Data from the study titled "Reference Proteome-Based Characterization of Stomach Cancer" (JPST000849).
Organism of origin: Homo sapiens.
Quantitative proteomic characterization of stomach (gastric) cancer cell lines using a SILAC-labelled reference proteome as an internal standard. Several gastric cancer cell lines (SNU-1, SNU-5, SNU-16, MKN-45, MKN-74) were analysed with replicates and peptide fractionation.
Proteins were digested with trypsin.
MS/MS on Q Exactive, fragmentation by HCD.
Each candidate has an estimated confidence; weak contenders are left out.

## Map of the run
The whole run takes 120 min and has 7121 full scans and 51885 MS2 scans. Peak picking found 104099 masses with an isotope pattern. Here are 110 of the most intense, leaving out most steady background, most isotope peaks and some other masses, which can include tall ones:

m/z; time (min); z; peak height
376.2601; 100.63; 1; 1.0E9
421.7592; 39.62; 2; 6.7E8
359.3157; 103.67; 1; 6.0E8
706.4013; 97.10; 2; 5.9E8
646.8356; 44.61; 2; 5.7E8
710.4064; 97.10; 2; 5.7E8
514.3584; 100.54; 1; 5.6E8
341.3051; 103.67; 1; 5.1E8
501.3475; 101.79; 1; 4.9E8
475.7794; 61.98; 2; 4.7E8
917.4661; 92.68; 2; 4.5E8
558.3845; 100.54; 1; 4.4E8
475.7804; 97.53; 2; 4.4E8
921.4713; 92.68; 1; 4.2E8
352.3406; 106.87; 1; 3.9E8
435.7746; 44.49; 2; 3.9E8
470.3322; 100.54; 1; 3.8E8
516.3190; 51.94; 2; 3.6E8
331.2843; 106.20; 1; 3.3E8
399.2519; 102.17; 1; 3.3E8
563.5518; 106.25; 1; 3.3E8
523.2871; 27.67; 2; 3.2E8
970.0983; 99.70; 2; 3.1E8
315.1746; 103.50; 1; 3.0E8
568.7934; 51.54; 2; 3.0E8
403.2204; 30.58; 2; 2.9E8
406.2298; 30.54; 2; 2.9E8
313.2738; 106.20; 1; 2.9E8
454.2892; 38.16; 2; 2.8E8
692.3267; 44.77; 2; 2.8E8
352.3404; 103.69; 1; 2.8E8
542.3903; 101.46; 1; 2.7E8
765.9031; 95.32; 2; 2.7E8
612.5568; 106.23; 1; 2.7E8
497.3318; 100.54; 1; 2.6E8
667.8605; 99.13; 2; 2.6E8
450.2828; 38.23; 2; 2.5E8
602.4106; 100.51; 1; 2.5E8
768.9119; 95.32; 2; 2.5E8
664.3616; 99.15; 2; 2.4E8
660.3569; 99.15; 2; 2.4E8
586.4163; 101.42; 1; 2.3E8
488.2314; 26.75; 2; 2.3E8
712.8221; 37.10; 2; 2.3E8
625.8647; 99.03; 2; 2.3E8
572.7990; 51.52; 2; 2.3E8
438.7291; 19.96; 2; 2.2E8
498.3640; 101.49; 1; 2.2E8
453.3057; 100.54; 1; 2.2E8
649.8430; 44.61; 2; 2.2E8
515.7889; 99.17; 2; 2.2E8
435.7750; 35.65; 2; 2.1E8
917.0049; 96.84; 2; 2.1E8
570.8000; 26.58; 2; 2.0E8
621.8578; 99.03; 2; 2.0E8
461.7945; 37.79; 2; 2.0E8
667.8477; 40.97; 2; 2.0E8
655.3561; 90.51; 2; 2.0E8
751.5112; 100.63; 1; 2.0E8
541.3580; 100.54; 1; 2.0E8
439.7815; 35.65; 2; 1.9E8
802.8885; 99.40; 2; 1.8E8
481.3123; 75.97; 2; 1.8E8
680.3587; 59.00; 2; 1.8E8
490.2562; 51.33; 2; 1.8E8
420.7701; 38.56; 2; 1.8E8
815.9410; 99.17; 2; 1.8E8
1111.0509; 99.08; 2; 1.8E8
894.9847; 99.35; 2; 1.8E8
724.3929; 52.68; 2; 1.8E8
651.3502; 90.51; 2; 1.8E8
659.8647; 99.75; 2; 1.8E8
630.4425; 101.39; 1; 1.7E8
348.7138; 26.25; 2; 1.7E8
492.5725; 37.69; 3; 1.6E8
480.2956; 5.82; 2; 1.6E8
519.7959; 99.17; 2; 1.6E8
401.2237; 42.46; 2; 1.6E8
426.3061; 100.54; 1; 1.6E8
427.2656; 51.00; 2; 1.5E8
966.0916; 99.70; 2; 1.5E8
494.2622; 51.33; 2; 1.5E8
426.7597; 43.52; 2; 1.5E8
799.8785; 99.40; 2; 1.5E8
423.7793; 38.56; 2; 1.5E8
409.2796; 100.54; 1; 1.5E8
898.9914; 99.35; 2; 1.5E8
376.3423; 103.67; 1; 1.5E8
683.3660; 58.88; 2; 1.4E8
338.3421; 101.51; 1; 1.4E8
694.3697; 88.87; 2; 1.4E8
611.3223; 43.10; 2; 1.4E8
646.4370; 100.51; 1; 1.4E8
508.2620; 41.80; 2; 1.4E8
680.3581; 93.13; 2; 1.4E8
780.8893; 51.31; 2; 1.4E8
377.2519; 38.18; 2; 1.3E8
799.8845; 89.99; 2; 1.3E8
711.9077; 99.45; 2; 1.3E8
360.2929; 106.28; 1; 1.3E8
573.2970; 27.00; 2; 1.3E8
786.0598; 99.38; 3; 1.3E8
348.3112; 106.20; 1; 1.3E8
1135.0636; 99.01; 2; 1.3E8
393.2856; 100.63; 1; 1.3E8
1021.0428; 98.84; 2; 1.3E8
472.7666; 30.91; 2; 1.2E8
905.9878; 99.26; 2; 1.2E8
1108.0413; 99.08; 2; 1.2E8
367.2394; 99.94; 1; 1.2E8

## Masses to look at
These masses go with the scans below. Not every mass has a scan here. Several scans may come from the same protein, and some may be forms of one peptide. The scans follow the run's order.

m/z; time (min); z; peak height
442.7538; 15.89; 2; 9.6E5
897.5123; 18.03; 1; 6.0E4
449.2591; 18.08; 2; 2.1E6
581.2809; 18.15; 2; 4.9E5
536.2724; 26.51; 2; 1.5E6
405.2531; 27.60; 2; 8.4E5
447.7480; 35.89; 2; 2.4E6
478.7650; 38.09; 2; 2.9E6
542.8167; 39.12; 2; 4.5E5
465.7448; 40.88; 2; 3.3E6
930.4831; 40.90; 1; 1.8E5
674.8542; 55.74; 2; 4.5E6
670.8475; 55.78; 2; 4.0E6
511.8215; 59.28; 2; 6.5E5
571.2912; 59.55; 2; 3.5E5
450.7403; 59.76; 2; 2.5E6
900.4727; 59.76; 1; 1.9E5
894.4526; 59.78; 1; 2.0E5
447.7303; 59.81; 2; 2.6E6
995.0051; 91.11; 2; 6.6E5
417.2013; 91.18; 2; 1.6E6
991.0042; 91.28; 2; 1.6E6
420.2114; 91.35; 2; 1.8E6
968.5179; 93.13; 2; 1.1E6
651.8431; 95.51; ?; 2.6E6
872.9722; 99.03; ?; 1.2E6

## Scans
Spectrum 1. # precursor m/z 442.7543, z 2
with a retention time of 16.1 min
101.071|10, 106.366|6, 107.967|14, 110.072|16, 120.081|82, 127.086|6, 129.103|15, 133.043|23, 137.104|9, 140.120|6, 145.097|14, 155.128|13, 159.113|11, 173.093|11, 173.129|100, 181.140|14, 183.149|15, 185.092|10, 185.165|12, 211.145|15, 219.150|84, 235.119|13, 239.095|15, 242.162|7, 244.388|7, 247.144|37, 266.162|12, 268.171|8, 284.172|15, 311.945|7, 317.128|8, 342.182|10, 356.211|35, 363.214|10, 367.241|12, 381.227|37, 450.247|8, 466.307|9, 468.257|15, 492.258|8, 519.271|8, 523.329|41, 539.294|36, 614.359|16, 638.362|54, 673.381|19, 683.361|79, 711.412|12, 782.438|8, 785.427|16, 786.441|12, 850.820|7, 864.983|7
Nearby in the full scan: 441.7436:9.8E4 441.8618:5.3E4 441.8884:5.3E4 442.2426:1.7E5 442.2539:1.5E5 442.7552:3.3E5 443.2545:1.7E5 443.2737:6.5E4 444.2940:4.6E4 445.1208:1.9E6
Ion assignments: a2 219.150 | imm(F) 120.081 | y6 638.362 | y3 381.227 | b2 247.144 | y5 539.294 | imm(H) 110.072 | y7 785.427 | y1-H2O 129.103 | y2 284.172 | y4 468.257 | y2-H2O 266.162 | y3-H2O 363.214 | y4-H2O 450.247
Putative IDs:
#1 VFVASPHK [0.99]
Source protein: Calcium-binding protein 39-like (CAB39L, Q9H9S4)

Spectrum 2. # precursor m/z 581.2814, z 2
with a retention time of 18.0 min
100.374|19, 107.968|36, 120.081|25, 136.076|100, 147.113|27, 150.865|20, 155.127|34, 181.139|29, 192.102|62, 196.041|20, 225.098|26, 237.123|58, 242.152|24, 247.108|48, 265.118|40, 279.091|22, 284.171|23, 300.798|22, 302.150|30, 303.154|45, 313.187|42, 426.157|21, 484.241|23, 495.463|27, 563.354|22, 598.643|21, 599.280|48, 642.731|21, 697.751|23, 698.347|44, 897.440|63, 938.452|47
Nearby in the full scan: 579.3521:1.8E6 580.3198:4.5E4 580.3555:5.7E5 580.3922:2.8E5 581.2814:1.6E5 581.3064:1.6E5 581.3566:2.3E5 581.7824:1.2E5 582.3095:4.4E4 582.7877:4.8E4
Ion assignments: imm(Y) 136.076 | y8 897.440 | a2 237.123 | b2-H2O 247.108 | y5 599.280 | y6 698.347 | b2 265.118 | y1 155.127 | y2 284.171
Putative IDs:
#1 YTAQVDAEEK[Label:13C(6)15N(2)] [0.99]
Source protein: ATP synthase peripheral stalk subunit d, mitochondrial (ATP5PD, O75947)

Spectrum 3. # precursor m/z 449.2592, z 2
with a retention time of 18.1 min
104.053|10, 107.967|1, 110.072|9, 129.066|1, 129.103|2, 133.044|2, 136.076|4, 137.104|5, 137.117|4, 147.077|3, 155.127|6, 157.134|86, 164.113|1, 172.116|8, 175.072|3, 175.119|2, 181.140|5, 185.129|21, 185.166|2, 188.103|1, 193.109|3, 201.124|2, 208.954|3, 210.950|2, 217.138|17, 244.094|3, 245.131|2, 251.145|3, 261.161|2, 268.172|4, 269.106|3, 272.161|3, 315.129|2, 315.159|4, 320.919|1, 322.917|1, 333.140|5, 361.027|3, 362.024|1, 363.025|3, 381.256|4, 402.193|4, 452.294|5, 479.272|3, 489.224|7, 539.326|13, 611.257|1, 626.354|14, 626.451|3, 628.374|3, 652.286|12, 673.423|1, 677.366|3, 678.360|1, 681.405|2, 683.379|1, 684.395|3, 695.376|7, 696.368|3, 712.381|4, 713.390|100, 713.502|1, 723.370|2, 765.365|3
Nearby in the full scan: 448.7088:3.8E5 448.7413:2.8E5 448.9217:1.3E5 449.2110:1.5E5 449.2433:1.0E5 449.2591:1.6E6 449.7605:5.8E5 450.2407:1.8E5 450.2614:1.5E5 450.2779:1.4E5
Ion assignments: y7 713.390 | a2 157.134 | b2 185.129 | y6 626.354 | y5 539.326 | y7-H2O 695.376 | y4 452.294 | y1 181.140 | int. SSSA 333.140 | y3 381.256 | y2 268.172 | int. SS 175.072 | y2-NH3 251.145 | int. SS-CO 147.077 | b3 272.161 | y7-NH3 696.368 | int. IS 201.124 | y5-H2O++ 261.161 | y1-NH3 164.113
Putative IDs:
#1 AISSSAISR[Label:13C(6)] [0.99]
Source protein: Cleavage and polyadenylation specificity factor subunit 6 (CPSF6, Q16630)

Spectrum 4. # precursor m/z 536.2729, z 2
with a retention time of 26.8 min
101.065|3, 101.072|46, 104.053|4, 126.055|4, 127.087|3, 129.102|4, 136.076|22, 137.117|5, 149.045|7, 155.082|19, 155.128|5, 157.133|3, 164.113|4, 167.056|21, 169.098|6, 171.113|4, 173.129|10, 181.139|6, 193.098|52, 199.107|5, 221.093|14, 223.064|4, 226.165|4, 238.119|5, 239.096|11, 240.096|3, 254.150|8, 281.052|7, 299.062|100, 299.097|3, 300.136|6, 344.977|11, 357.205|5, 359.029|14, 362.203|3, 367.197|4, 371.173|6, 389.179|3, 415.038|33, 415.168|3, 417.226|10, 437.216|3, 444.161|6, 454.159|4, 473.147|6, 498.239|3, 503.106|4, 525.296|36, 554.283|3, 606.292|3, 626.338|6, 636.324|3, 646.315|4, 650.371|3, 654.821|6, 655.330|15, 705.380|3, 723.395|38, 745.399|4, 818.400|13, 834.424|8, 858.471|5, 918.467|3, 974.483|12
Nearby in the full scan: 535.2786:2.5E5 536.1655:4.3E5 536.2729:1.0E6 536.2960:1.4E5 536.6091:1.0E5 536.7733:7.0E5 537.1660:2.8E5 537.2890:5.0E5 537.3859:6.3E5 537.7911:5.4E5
Ion assignments: a2 193.098 | imm(Q) 101.072 | y7 723.395 | y5 525.296 | imm(Y) 136.076 | b2 221.093 | y8-H2O++ 417.226 | y8-NH3 834.424 | y6 626.338 | int. PAM 300.136 | int. PAMA 371.173 | y1 155.128 | y1-H2O 137.117 | y3 357.205 | imm(M) 104.053 | int. PTPA 367.197 | y2 226.165 | y7++ 362.203 | int. PTPAM 498.239 | y7-H2O 705.380
Putative IDs:
#1 GYQPTPAMAK[Label:13C(6)15N(2)] [0.99]
Source protein: Epidermal growth factor receptor kinase substrate 8-like protein 2 (EPS8L2, Q9H6S3)

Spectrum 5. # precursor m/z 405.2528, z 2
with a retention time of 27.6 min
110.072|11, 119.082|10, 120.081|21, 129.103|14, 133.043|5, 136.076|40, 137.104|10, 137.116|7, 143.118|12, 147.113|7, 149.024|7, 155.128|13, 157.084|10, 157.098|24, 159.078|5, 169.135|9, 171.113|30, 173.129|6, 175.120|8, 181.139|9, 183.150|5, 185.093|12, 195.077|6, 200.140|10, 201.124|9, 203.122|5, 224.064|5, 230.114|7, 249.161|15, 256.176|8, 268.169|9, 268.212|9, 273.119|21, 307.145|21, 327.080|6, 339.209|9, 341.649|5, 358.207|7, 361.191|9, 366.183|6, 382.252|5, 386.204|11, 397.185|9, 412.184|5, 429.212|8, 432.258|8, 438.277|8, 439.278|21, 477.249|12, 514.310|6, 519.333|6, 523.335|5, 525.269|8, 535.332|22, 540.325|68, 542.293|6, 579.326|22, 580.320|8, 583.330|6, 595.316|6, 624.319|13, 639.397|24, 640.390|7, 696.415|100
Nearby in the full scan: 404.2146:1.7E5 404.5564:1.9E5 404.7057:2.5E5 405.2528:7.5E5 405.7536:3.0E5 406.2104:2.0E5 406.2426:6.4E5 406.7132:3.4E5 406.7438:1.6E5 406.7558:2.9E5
Ion assignments: y7 696.415 | y5 540.325 | b2 171.113 | y6 639.397 | y4 439.278 | int. TGN 273.119 | y1 155.128 | a2 143.118 | int. TGNI 386.204 | y2 268.212 | b6-NH3 525.269 | y1-H2O 137.116 | b6 542.293 | y3 382.252
Putative IDs:
#1 LGVTGNIK[Label:13C(6)15N(2)] [0.99]
Source protein: Protein kinase C delta type (PRKCD, Q05655)

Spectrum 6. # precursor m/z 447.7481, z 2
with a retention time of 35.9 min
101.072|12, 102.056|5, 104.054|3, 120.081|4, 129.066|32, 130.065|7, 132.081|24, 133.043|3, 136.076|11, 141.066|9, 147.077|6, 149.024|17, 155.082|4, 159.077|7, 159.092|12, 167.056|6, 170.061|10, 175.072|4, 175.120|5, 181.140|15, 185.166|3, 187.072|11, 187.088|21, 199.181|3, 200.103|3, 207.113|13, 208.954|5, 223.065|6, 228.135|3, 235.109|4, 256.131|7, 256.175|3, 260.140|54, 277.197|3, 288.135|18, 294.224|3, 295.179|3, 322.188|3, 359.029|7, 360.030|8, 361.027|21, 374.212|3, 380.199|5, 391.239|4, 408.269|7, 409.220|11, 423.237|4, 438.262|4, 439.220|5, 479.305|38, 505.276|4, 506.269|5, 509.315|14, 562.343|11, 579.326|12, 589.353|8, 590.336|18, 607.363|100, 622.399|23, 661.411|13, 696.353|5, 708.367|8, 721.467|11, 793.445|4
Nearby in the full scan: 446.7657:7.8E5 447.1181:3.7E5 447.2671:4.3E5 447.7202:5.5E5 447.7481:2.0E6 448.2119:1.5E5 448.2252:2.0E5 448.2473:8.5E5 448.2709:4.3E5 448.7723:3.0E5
Ion assignments: y5 607.363 | a2 260.140 | y4 479.305 | y5-NH3 590.336 | b2 288.135 | y1 181.140 | imm(W) 159.092 | imm(Q) 101.072 | y3 408.269 | b6-H2O 696.353 | y6 793.445 | y3-NH3 391.239 | y2-NH3 277.197 | y2 294.224
Putative IDs:
#1 TWQANLR[Label:13C(6)] [0.99]
Source protein: Eukaryotic translation initiation factor 4E (EIF4E, P06730)

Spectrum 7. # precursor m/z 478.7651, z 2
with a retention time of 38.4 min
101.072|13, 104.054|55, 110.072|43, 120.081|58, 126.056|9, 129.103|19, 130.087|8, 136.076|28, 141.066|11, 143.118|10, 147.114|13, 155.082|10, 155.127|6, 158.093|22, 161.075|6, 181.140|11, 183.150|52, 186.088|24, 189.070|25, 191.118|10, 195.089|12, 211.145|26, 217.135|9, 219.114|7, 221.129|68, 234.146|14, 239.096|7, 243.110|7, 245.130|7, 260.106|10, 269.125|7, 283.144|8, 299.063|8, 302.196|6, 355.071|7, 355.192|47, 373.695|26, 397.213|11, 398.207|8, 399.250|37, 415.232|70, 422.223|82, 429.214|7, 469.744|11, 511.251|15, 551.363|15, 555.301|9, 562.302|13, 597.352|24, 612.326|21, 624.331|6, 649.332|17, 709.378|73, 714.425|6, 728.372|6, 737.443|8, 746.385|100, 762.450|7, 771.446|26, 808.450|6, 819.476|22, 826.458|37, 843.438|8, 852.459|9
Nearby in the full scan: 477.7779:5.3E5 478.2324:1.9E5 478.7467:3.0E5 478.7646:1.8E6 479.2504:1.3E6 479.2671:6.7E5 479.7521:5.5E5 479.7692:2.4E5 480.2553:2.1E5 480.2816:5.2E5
Ion assignments: y7 746.385 | y8++ 422.223 | y4 415.232 | imm(F) 120.081 | a2 183.150 | b2 211.145 | y7++ 373.695 | y1-H2O 129.103 | y6 649.332 | y1 147.114 | y5 562.302 | y8 843.438 | y4-NH3 398.207 | y1-NH3 130.087 | int. PPSF 429.214 | int. PGN 269.125 | y7-H2O 728.372
Putative IDs:
#1 LPPSFPGNK [0.99]
Source protein: Epidermal growth factor receptor kinase substrate 8-like protein 2 (EPS8L2, Q9H6S3)

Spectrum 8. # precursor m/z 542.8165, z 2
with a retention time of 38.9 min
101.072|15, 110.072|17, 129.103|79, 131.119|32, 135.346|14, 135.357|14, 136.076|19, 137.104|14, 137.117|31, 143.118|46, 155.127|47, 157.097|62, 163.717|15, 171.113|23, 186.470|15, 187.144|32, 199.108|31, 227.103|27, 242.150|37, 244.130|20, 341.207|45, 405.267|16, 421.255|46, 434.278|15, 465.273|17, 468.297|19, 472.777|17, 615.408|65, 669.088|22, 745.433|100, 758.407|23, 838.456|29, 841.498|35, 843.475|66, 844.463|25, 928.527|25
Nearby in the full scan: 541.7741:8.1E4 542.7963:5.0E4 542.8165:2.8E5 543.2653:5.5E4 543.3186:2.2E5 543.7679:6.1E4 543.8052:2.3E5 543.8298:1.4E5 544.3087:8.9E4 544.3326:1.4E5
Ion assignments: a2 129.103 | y5 615.408 | b2 157.097 | y1 155.127 | y7++ 421.255 | y7 841.498 | y1-H2O 137.117 | y8 928.527 | b3 244.130 | imm(H) 110.072 | y3 405.267
Putative IDs:
#1 GVSPEPIHLK[Label:13C(6)15N(2)] [0.99]
Source protein: Dynamin-1-like protein (DNM1L, O00429)

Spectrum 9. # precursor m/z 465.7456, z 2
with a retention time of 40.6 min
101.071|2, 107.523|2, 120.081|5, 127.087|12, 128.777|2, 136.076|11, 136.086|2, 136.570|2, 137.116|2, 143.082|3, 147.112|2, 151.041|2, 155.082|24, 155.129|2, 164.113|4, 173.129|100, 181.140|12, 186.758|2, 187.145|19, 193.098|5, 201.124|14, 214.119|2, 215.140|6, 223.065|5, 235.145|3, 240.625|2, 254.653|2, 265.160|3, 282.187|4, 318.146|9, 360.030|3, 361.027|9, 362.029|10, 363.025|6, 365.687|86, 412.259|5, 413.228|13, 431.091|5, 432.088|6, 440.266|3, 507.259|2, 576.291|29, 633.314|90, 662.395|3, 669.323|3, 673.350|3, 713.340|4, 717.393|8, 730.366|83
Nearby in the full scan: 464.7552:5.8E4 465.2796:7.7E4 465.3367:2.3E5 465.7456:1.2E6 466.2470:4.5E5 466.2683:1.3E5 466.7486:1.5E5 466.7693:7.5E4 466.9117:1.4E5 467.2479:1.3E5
Ion assignments: a2 173.129 | y5 633.314 | y6++ 365.687 | y6 730.366 | y4 576.291 | int. PG 155.082 | b2 201.124 | y3 413.228 | int. PG-CO 127.087 | y1 181.140 | imm(Y) 136.076 | int. PGY 318.146 | y6-NH3 713.340 | y2 282.187 | y1-NH3 164.113 | y2-NH3 265.160
Putative IDs:
#1 SLPGYMTR[Label:13C(6)] [0.99]
Source protein: Isocitrate dehydrogenase [NAD] subunit beta, mitochondrial (IDH3B, O43837)

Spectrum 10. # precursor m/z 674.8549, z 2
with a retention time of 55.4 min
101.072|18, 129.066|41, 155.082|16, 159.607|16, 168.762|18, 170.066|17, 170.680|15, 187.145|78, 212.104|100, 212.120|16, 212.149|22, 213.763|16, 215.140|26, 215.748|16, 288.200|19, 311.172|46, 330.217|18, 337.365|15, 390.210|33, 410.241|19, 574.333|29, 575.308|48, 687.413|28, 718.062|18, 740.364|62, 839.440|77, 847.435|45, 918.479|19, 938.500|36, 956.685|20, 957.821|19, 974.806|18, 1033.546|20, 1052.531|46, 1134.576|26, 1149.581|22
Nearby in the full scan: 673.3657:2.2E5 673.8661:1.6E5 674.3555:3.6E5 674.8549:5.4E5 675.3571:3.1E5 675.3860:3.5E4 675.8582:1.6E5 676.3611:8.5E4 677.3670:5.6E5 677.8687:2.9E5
Ion assignments: y7 839.440 | y6 740.364 | y10++ 575.308 | y9 1052.531 | int. PNV 311.172 | b2 129.066 | y8 938.500 | y2 212.149 | y10 1149.581 | int. PNVV 410.241 | a2 101.072
Putative IDs:
#1 GAAPNVVYTYTGK[Label:13C(6)15N(2)] [0.99]
Source protein: Cleavage and polyadenylation specificity factor subunit 6 (CPSF6, Q16630)

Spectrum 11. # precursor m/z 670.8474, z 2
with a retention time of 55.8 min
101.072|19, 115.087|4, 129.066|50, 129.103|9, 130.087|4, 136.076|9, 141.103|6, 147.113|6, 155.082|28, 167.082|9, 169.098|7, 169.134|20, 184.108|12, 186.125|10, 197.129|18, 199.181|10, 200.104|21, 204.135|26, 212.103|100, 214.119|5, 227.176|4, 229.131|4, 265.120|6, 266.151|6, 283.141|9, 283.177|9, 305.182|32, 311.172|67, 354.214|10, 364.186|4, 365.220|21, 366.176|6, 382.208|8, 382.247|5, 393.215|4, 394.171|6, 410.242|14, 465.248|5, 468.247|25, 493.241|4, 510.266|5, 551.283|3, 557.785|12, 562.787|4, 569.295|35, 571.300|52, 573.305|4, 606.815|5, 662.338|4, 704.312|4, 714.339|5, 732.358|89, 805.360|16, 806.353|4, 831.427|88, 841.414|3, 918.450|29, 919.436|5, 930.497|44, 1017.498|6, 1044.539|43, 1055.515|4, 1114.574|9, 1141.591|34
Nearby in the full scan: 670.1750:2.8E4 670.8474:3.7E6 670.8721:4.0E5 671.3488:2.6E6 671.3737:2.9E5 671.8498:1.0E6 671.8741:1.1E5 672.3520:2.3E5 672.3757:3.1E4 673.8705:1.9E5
Relative to scan 10, this peptide measures about 8.02 Da lighter. Recurring here: that scan's b2. Shifted by that mass: that scan's y2 to 204.135, y6 to 732.358, y7 to 831.427, y8 to 930.497, y9 to 1044.539.
Ion assignments: int. PN 212.103 | y6 732.358 | y7 831.427 | int. PNV 311.172 | y10++ 571.300 | b2 129.066 | y8 930.497 | y9 1044.539 | y5 569.295 | y10 1141.591 | y3 305.182 | y2 204.135 | y4 468.247 | b3 200.104 | a2 101.072 | int. PNVV 410.242 | int. PN-CO 184.108 | y2-H2O 186.125 | int. APN 283.141 | y1-H2O 129.103 | imm(Y) 136.076 | int. APNV 382.208 | int. AP 169.098 | int. AP-CO 141.103 | y1 147.113 | int. YT 265.120 | b5-NH3 394.171 | b6 510.266 | int. NV 214.119 | y11++ 606.815 | int. VYT 364.186 | int. PNVVY 573.305 | y10-NH3++ 562.787 | y1-NH3 130.087 | b6-NH3 493.241 | parent-NH3++ 662.338 | y5-H2O 551.283
Putative IDs:
#1 GAAPNVVYTYTGK [0.99]
Source protein: Cleavage and polyadenylation specificity factor subunit 6 (CPSF6, Q16630)

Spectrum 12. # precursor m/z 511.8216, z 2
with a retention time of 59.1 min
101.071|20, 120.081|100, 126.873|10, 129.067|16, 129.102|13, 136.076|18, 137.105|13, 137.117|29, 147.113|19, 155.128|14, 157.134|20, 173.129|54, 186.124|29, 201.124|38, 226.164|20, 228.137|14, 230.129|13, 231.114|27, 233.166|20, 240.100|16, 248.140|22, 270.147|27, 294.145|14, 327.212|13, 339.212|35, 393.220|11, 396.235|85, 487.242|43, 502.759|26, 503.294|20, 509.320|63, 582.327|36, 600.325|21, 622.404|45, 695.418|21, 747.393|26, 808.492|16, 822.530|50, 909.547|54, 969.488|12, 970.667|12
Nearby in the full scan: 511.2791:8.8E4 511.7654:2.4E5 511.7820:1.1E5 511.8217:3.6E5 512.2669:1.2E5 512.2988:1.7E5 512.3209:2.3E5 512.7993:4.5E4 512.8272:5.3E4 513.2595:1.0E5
Ion assignments: y4 396.235 | y5 509.320 | y9 909.547 | a2 173.129 | y6 622.404 | b2 201.124 | y3 339.212 | y1-H2O 137.117 | b3-H2O 270.147 | y1 155.128
Putative IDs:
#1 LSSLIIGPSK[Label:13C(6)15N(2)] [0.99]
Source protein: La-related protein 4B (LARP4B, Q92615)

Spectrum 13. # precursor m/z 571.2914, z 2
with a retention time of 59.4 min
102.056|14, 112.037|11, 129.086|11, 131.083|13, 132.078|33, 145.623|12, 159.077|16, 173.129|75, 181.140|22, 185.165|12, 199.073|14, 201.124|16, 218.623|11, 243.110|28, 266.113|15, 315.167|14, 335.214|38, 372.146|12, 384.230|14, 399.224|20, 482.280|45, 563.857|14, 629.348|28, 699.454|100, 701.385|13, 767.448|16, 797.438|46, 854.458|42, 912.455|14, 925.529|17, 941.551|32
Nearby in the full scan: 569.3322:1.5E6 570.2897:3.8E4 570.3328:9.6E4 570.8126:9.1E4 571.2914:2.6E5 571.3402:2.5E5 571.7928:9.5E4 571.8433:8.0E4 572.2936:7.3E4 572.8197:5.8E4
Ion assignments: y7 797.438 | y4 482.280 | y8 854.458 | y3 335.214 | y5 629.348 | y1 181.140 | y7++ 399.224 | b2 159.077 | imm(E) 102.056 | a2 131.083
Putative IDs:
#1 ASEGPAFFPGR[Label:13C(6)] [0.99]
Source protein: Phenylalanine--tRNA ligase beta subunit (FARSB, Q9NSD9)

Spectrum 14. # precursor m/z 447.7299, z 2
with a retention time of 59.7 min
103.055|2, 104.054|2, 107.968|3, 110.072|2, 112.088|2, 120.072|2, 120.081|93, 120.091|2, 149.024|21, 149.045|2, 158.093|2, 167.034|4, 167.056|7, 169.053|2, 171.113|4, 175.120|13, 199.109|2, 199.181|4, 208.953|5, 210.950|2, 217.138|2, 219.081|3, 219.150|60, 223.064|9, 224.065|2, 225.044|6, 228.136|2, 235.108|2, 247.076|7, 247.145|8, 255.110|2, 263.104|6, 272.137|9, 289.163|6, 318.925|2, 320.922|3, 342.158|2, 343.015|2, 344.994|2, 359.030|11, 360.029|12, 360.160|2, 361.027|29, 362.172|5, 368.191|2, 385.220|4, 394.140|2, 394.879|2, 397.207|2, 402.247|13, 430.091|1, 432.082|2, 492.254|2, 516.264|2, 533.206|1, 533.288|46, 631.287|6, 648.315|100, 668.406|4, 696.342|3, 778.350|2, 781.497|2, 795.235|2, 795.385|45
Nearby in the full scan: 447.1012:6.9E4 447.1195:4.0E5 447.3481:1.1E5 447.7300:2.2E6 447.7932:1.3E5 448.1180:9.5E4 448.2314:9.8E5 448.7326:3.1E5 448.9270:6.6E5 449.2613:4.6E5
Ion assignments: y5 648.315 | imm(F) 120.081 | a2 219.150 | y4 533.288 | y6 795.385 | y1 175.120 | y3 402.247 | y2-NH3 272.137 | b2 247.145 | int. DM 247.076 | y2 289.163 | int. FD 263.104 | y5-NH3 631.287 | b3 362.172 | y3-NH3 385.220 | int. DM-CO 219.081 | int. FD-CO 235.108 | imm(M) 104.054 | int. LN 228.136 | y1-NH3 158.093 | int. DML 360.160 | y4-NH3 516.264 | imm(R-NH3) 112.088
Putative IDs:
#1 VFDMLNR [0.99]
Source protein: Eukaryotic initiation factor 4A-I (EIF4A1, P60842) (or a close relative)

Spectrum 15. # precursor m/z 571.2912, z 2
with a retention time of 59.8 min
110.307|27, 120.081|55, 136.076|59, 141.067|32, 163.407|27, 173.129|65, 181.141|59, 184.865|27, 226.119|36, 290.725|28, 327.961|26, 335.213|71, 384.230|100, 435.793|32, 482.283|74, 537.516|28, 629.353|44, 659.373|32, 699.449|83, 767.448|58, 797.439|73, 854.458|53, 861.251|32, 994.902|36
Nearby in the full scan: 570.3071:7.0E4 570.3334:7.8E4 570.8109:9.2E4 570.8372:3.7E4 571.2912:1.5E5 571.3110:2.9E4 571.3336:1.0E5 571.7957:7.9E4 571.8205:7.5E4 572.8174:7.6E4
Same precursor as scan 13 and at about the same time. Shared peaks include that scan's y1, y3, y4, y5, y7 and y8.
Ion assignments: y4 482.283 | y7 797.439 | y3 335.213 | y1 181.141 | imm(F) 120.081 | y8 854.458 | y5 629.353 | int. GPA 226.119 | b2-H2O 141.067
Putative IDs:
#1 ASEGPAFFPGR[Label:13C(6)] [0.99]
Source protein: Phenylalanine--tRNA ligase beta subunit (FARSB, Q9NSD9)

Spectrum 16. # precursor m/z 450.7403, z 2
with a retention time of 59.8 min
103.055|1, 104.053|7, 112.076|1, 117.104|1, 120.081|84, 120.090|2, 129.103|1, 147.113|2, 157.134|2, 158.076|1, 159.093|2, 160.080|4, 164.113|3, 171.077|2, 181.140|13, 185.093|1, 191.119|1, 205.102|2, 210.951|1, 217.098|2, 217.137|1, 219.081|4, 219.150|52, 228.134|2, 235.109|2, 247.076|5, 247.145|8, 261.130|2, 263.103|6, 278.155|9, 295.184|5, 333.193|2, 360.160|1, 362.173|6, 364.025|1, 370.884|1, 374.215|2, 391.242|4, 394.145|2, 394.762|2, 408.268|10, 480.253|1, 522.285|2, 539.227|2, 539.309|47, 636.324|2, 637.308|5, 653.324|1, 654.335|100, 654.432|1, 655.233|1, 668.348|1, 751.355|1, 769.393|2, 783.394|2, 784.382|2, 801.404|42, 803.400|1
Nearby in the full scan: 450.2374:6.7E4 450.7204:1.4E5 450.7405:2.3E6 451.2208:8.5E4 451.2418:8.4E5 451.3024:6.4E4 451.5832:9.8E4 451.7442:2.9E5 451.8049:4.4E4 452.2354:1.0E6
Compared with scan 14, this peptide measures about 6.02 Da heavier. Shared peaks include scan 14's b2 and b3. Shifted by that mass: that scan's y1 to 181.140, y2 to 295.184, y3 to 408.268, y4 to 539.309, y5 to 654.335.
Ion assignments: y5 654.335 | imm(F) 120.081 | a2 219.150 | y4 539.309 | y6 801.404 | y1 181.140 | y3 408.268 | y2-NH3 278.155 | b2 247.145 | imm(M) 104.053 | b3 362.173 | int. FD 263.103 | y5-NH3 637.308 | int. DM 247.076 | y2 295.184 | y3-NH3 391.242 | int. DM-CO 219.081 | y1-NH3 164.113 | y6-NH3 784.382 | int. LN 228.134 | int. FD-CO 235.109 | y6-H2O 783.394 | y4-NH3 522.285 | y5-H2O 636.324 | int. FDM 394.145 | int. DML 360.160
Putative IDs:
#1 VFDMLNR[Label:13C(6)] [0.99]
Source protein: Eukaryotic initiation factor 4A-I (EIF4A1, P60842) (or a close relative)

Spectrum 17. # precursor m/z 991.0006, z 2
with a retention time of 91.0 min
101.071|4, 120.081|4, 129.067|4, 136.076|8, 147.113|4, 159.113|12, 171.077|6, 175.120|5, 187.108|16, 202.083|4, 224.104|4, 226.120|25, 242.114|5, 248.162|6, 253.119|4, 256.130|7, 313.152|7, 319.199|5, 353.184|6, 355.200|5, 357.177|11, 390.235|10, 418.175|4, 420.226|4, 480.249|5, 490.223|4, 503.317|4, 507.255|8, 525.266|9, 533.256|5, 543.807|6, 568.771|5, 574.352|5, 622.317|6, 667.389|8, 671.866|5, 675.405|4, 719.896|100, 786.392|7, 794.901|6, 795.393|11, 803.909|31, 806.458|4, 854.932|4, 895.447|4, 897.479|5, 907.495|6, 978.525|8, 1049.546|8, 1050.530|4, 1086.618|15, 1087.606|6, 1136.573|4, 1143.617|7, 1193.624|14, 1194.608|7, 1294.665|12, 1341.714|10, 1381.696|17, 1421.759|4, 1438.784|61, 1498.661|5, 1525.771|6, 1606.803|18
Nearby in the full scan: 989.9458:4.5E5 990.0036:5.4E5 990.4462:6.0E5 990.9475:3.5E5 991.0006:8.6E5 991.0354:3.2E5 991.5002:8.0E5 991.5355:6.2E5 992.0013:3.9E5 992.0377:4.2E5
Ion assignments: y17++ 803.909 | y17 1606.803 | y15 1381.696 | b2 187.108 | y13 1193.624 | a2 159.113 | y14 1294.665 | b4-H2O 357.177 | y17-NH3++ 795.393 | y4 390.235 | y10 978.525 | y11 1049.546 | int. PQS 313.152 | b3-H2O 256.130 | y17-H2O++ 794.901 | y9 907.495 | y2 248.162 | y3 319.199 | y6 574.352 | y1 147.113 | y8 806.458 | y7 675.405 | y5 503.317 | imm(Q) 101.071
Putative IDs:
#1 SVSTPQSTGSAATMTALAATK [0.99]
Source protein: Synergin gamma (SYNRG, Q9UMZ2)

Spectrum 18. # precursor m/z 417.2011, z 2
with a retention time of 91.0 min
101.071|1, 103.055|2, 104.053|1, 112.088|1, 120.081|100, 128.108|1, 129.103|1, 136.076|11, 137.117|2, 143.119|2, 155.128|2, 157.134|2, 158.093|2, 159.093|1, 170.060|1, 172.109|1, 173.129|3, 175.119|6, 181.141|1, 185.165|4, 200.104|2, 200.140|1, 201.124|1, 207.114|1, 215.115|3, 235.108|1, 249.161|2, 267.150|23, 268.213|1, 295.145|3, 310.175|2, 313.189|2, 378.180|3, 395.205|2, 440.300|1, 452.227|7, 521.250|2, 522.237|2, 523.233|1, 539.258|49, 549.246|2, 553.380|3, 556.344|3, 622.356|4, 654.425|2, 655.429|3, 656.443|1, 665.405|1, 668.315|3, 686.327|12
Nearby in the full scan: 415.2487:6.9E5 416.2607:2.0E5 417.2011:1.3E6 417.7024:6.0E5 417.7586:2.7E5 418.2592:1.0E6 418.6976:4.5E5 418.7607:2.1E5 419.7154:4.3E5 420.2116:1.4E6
Ion assignments: imm(F) 120.081 | y5 539.258 | a2 267.150 | y6 686.327 | imm(Y) 136.076 | y4 452.227 | y1 175.119 | y6-H2O 668.315 | y2-NH3 215.115 | y3-NH3 378.180 | b2 295.145 | y1-NH3 158.093 | y5-H2O 521.250 | y3 395.205 | y5-NH3 522.237 | int. FS 235.108 | imm(R-NH3) 112.088 | int. FS-CO 207.114
Putative IDs:
#1 FFSGYGR [0.99]
Source protein: Serine/arginine-rich splicing factor 6 (SRSF6, Q13247)

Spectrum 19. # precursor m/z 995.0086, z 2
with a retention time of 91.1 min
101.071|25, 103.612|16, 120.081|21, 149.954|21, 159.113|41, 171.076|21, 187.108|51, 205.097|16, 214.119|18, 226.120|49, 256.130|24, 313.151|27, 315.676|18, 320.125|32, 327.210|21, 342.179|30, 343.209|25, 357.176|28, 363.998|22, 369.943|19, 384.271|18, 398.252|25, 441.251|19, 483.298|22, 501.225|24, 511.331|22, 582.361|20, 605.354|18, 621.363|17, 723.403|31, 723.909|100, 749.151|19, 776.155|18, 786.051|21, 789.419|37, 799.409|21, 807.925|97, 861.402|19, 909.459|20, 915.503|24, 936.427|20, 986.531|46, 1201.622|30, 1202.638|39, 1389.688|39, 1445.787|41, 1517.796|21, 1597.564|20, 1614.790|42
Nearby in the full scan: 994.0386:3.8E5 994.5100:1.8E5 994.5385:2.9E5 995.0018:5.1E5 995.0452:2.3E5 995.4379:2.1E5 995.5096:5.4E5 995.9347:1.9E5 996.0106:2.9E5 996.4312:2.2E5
Against scan 17, the neutral mass is about 8.02 Da heavier. Recurring here: scan 17's b2. Shifted by that mass: scan 17's y3 to 327.210, y4 to 398.252, y5 to 511.331, y6 to 582.361, y9 to 915.503.
Ion assignments: y17++ 807.925 | b2 187.108 | y10 986.531 | a2 159.113 | y15 1389.688 | y13 1201.622 | b4-H2O 357.176 | int. PQS 313.151 | y4 398.252 | imm(Q) 101.071 | y9 915.503 | b3-H2O 256.130 | y5 511.331 | y16 1517.796 | y17-NH3++ 799.409 | y3 327.210 | y6 582.361
Putative IDs:
#1 SVSTPQSTGSAATMTALAATK[Label:13C(6)15N(2)] [0.99]
Source protein: Synergin gamma (SYNRG, Q9UMZ2)

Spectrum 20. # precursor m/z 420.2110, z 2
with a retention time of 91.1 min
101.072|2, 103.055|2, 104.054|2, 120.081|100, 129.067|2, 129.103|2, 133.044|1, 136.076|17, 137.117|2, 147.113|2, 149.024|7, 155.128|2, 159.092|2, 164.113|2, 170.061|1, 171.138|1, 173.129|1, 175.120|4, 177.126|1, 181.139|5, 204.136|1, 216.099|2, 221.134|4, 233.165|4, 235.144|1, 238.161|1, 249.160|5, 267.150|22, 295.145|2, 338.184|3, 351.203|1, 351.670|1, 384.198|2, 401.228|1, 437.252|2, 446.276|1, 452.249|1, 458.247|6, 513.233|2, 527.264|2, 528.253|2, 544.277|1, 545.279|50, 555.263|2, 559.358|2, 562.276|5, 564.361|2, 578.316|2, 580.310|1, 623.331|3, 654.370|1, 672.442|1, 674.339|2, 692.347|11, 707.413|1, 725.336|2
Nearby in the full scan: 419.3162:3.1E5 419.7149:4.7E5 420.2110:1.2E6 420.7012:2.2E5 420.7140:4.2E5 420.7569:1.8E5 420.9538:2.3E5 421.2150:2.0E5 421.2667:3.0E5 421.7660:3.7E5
Relative to scan 18, the neutral mass is about 6.02 Da heavier. Recurring here: that scan's b2. Moved by the same mass: that scan's y1 to 181.139, y3 to 401.228, y4 to 458.247, y5 to 545.279, y6 to 692.347.
Ion assignments: imm(F) 120.081 | y5 545.279 | a2 267.150 | imm(Y) 136.076 | y6 692.347 | y4 458.247 | y1 181.139 | y2-NH3 221.134 | b2 295.145 | y1-NH3 164.113 | y6-H2O 674.339 | y3-NH3 384.198 | y5-NH3 528.253 | y5-H2O 527.264 | y2 238.161 | y3 401.228
Putative IDs:
#1 FFSGYGR[Label:13C(6)] [0.99]
Source protein: Serine/arginine-rich splicing factor 6 (SRSF6, Q13247)

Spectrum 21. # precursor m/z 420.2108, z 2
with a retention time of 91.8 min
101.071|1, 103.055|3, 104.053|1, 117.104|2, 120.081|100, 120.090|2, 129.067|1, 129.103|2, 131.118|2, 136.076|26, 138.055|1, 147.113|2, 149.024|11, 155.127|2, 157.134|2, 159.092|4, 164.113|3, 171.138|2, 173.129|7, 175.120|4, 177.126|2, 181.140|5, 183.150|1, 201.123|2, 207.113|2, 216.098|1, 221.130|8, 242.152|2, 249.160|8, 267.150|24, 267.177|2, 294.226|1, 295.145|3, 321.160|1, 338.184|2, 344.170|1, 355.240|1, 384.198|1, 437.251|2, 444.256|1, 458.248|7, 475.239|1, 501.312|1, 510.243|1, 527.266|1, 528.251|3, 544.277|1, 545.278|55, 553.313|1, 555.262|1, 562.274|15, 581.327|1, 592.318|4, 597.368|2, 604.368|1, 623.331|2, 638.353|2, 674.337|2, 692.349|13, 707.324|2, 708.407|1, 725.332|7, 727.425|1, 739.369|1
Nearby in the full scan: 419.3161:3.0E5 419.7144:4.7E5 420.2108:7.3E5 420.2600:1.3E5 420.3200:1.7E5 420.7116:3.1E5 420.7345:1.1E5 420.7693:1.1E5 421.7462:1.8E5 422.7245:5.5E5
Same precursor as scan 20. Recurring here: scan 20's b2, y1, y4, y5 and y6.
Ion assignments: imm(F) 120.081 | y5 545.278 | imm(Y) 136.076 | a2 267.150 | y6 692.349 | y4 458.248 | y1 181.140 | b2 295.145 | y5-NH3 528.251 | y1-NH3 164.113 | y6-H2O 674.337 | y5-H2O 527.266 | y3-NH3 384.198
Putative IDs:
#1 FFSGYGR[Label:13C(6)] [0.98]
Source protein: Serine/arginine-rich splicing factor 6 (SRSF6, Q13247)

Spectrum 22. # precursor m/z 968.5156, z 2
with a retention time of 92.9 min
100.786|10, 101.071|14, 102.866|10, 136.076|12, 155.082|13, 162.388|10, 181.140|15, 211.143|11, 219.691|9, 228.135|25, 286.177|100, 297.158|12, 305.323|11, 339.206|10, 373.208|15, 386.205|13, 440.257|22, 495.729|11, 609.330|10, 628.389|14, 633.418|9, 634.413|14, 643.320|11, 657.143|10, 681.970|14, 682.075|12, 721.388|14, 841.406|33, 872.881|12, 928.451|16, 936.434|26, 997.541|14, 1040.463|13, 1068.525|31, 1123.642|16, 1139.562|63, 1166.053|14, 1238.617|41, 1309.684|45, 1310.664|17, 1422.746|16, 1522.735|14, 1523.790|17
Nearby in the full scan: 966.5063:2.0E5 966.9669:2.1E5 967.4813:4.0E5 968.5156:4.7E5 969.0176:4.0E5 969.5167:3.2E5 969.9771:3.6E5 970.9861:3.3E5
Ion assignments: int. ATL 286.177 | y11 1139.562 | y13 1309.684 | y12 1238.617 | y8 841.406 | y10 1068.525 | b2 228.135 | y4 440.257 | y15 1523.790 | y14 1422.746 | y1 181.140 | imm(Q) 101.071 | b6-H2O 609.330
Putative IDs:
#1 VQNATLAVANITNADSATR[Label:13C(6)] [0.99]
Source protein: Stomatin (STOM, P27105)

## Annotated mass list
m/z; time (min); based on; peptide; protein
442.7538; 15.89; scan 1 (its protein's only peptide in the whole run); VFVASPHK; CAB39L (rests on one peptide)
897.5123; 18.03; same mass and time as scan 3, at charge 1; AISSSAISR[Label:13C(6)]; CPSF6
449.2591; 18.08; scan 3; AISSSAISR[Label:13C(6)]; CPSF6
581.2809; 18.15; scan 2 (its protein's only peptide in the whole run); YTAQVDAEEK[Label:13C(6)15N(2)]; ATP5PD (rests on one peptide)
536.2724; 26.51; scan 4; GYQPTPAMAK[Label:13C(6)15N(2)]; EPS8L2
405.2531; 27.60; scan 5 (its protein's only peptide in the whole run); LGVTGNIK[Label:13C(6)15N(2)]; PRKCD (rests on one peptide)
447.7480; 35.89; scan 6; TWQANLR[Label:13C(6)]; EIF4E
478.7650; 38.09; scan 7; LPPSFPGNK; EPS8L2
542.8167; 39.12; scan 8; GVSPEPIHLK[Label:13C(6)15N(2)]; DNM1L
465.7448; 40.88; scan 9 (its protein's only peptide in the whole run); SLPGYMTR[Label:13C(6)]; IDH3B (rests on one peptide)
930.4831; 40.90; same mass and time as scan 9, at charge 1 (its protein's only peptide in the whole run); SLPGYMTR[Label:13C(6)]; IDH3B (rests on one peptide)
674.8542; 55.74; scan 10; GAAPNVVYTYTGK[Label:13C(6)15N(2)]; CPSF6
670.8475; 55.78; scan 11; GAAPNVVYTYTGK; CPSF6
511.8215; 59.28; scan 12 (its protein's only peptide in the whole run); LSSLIIGPSK[Label:13C(6)15N(2)]; LARP4B (rests on one peptide)
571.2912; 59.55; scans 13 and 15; ASEGPAFFPGR[Label:13C(6)]; FARSB
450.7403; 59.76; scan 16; VFDMLNR[Label:13C(6)]; EIF4A1 (or a close relative)
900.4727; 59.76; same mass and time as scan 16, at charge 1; VFDMLNR[Label:13C(6)]; EIF4A1 (or a close relative)
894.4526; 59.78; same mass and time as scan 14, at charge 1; VFDMLNR; EIF4A1 (or a close relative)
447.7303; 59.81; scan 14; VFDMLNR; EIF4A1 (or a close relative)
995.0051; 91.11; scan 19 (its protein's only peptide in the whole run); SVSTPQSTGSAATMTALAATK[Label:13C(6)15N(2)]; SYNRG (rests on one peptide)
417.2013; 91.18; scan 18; FFSGYGR; SRSF6
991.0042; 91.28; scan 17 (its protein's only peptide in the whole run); SVSTPQSTGSAATMTALAATK; SYNRG (rests on one peptide)
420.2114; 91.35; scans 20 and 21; FFSGYGR[Label:13C(6)]; SRSF6
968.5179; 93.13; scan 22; VQNATLAVANITNADSATR[Label:13C(6)]; STOM
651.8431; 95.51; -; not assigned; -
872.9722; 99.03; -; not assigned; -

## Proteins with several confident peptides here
- Scans 3, 10 and 11: 2 peptides of Cleavage and polyadenylation specificity factor subunit 6 (CPSF6, Q16630). These scans cover residues 67-79 and 423-431 of its 551 residues.
- Scans 4 and 7: 2 peptides of Epidermal growth factor receptor kinase substrate 8-like protein 2 (EPS8L2, Q9H6S3). These scans cover residues 486-495 and 575-583 of its 715 residues.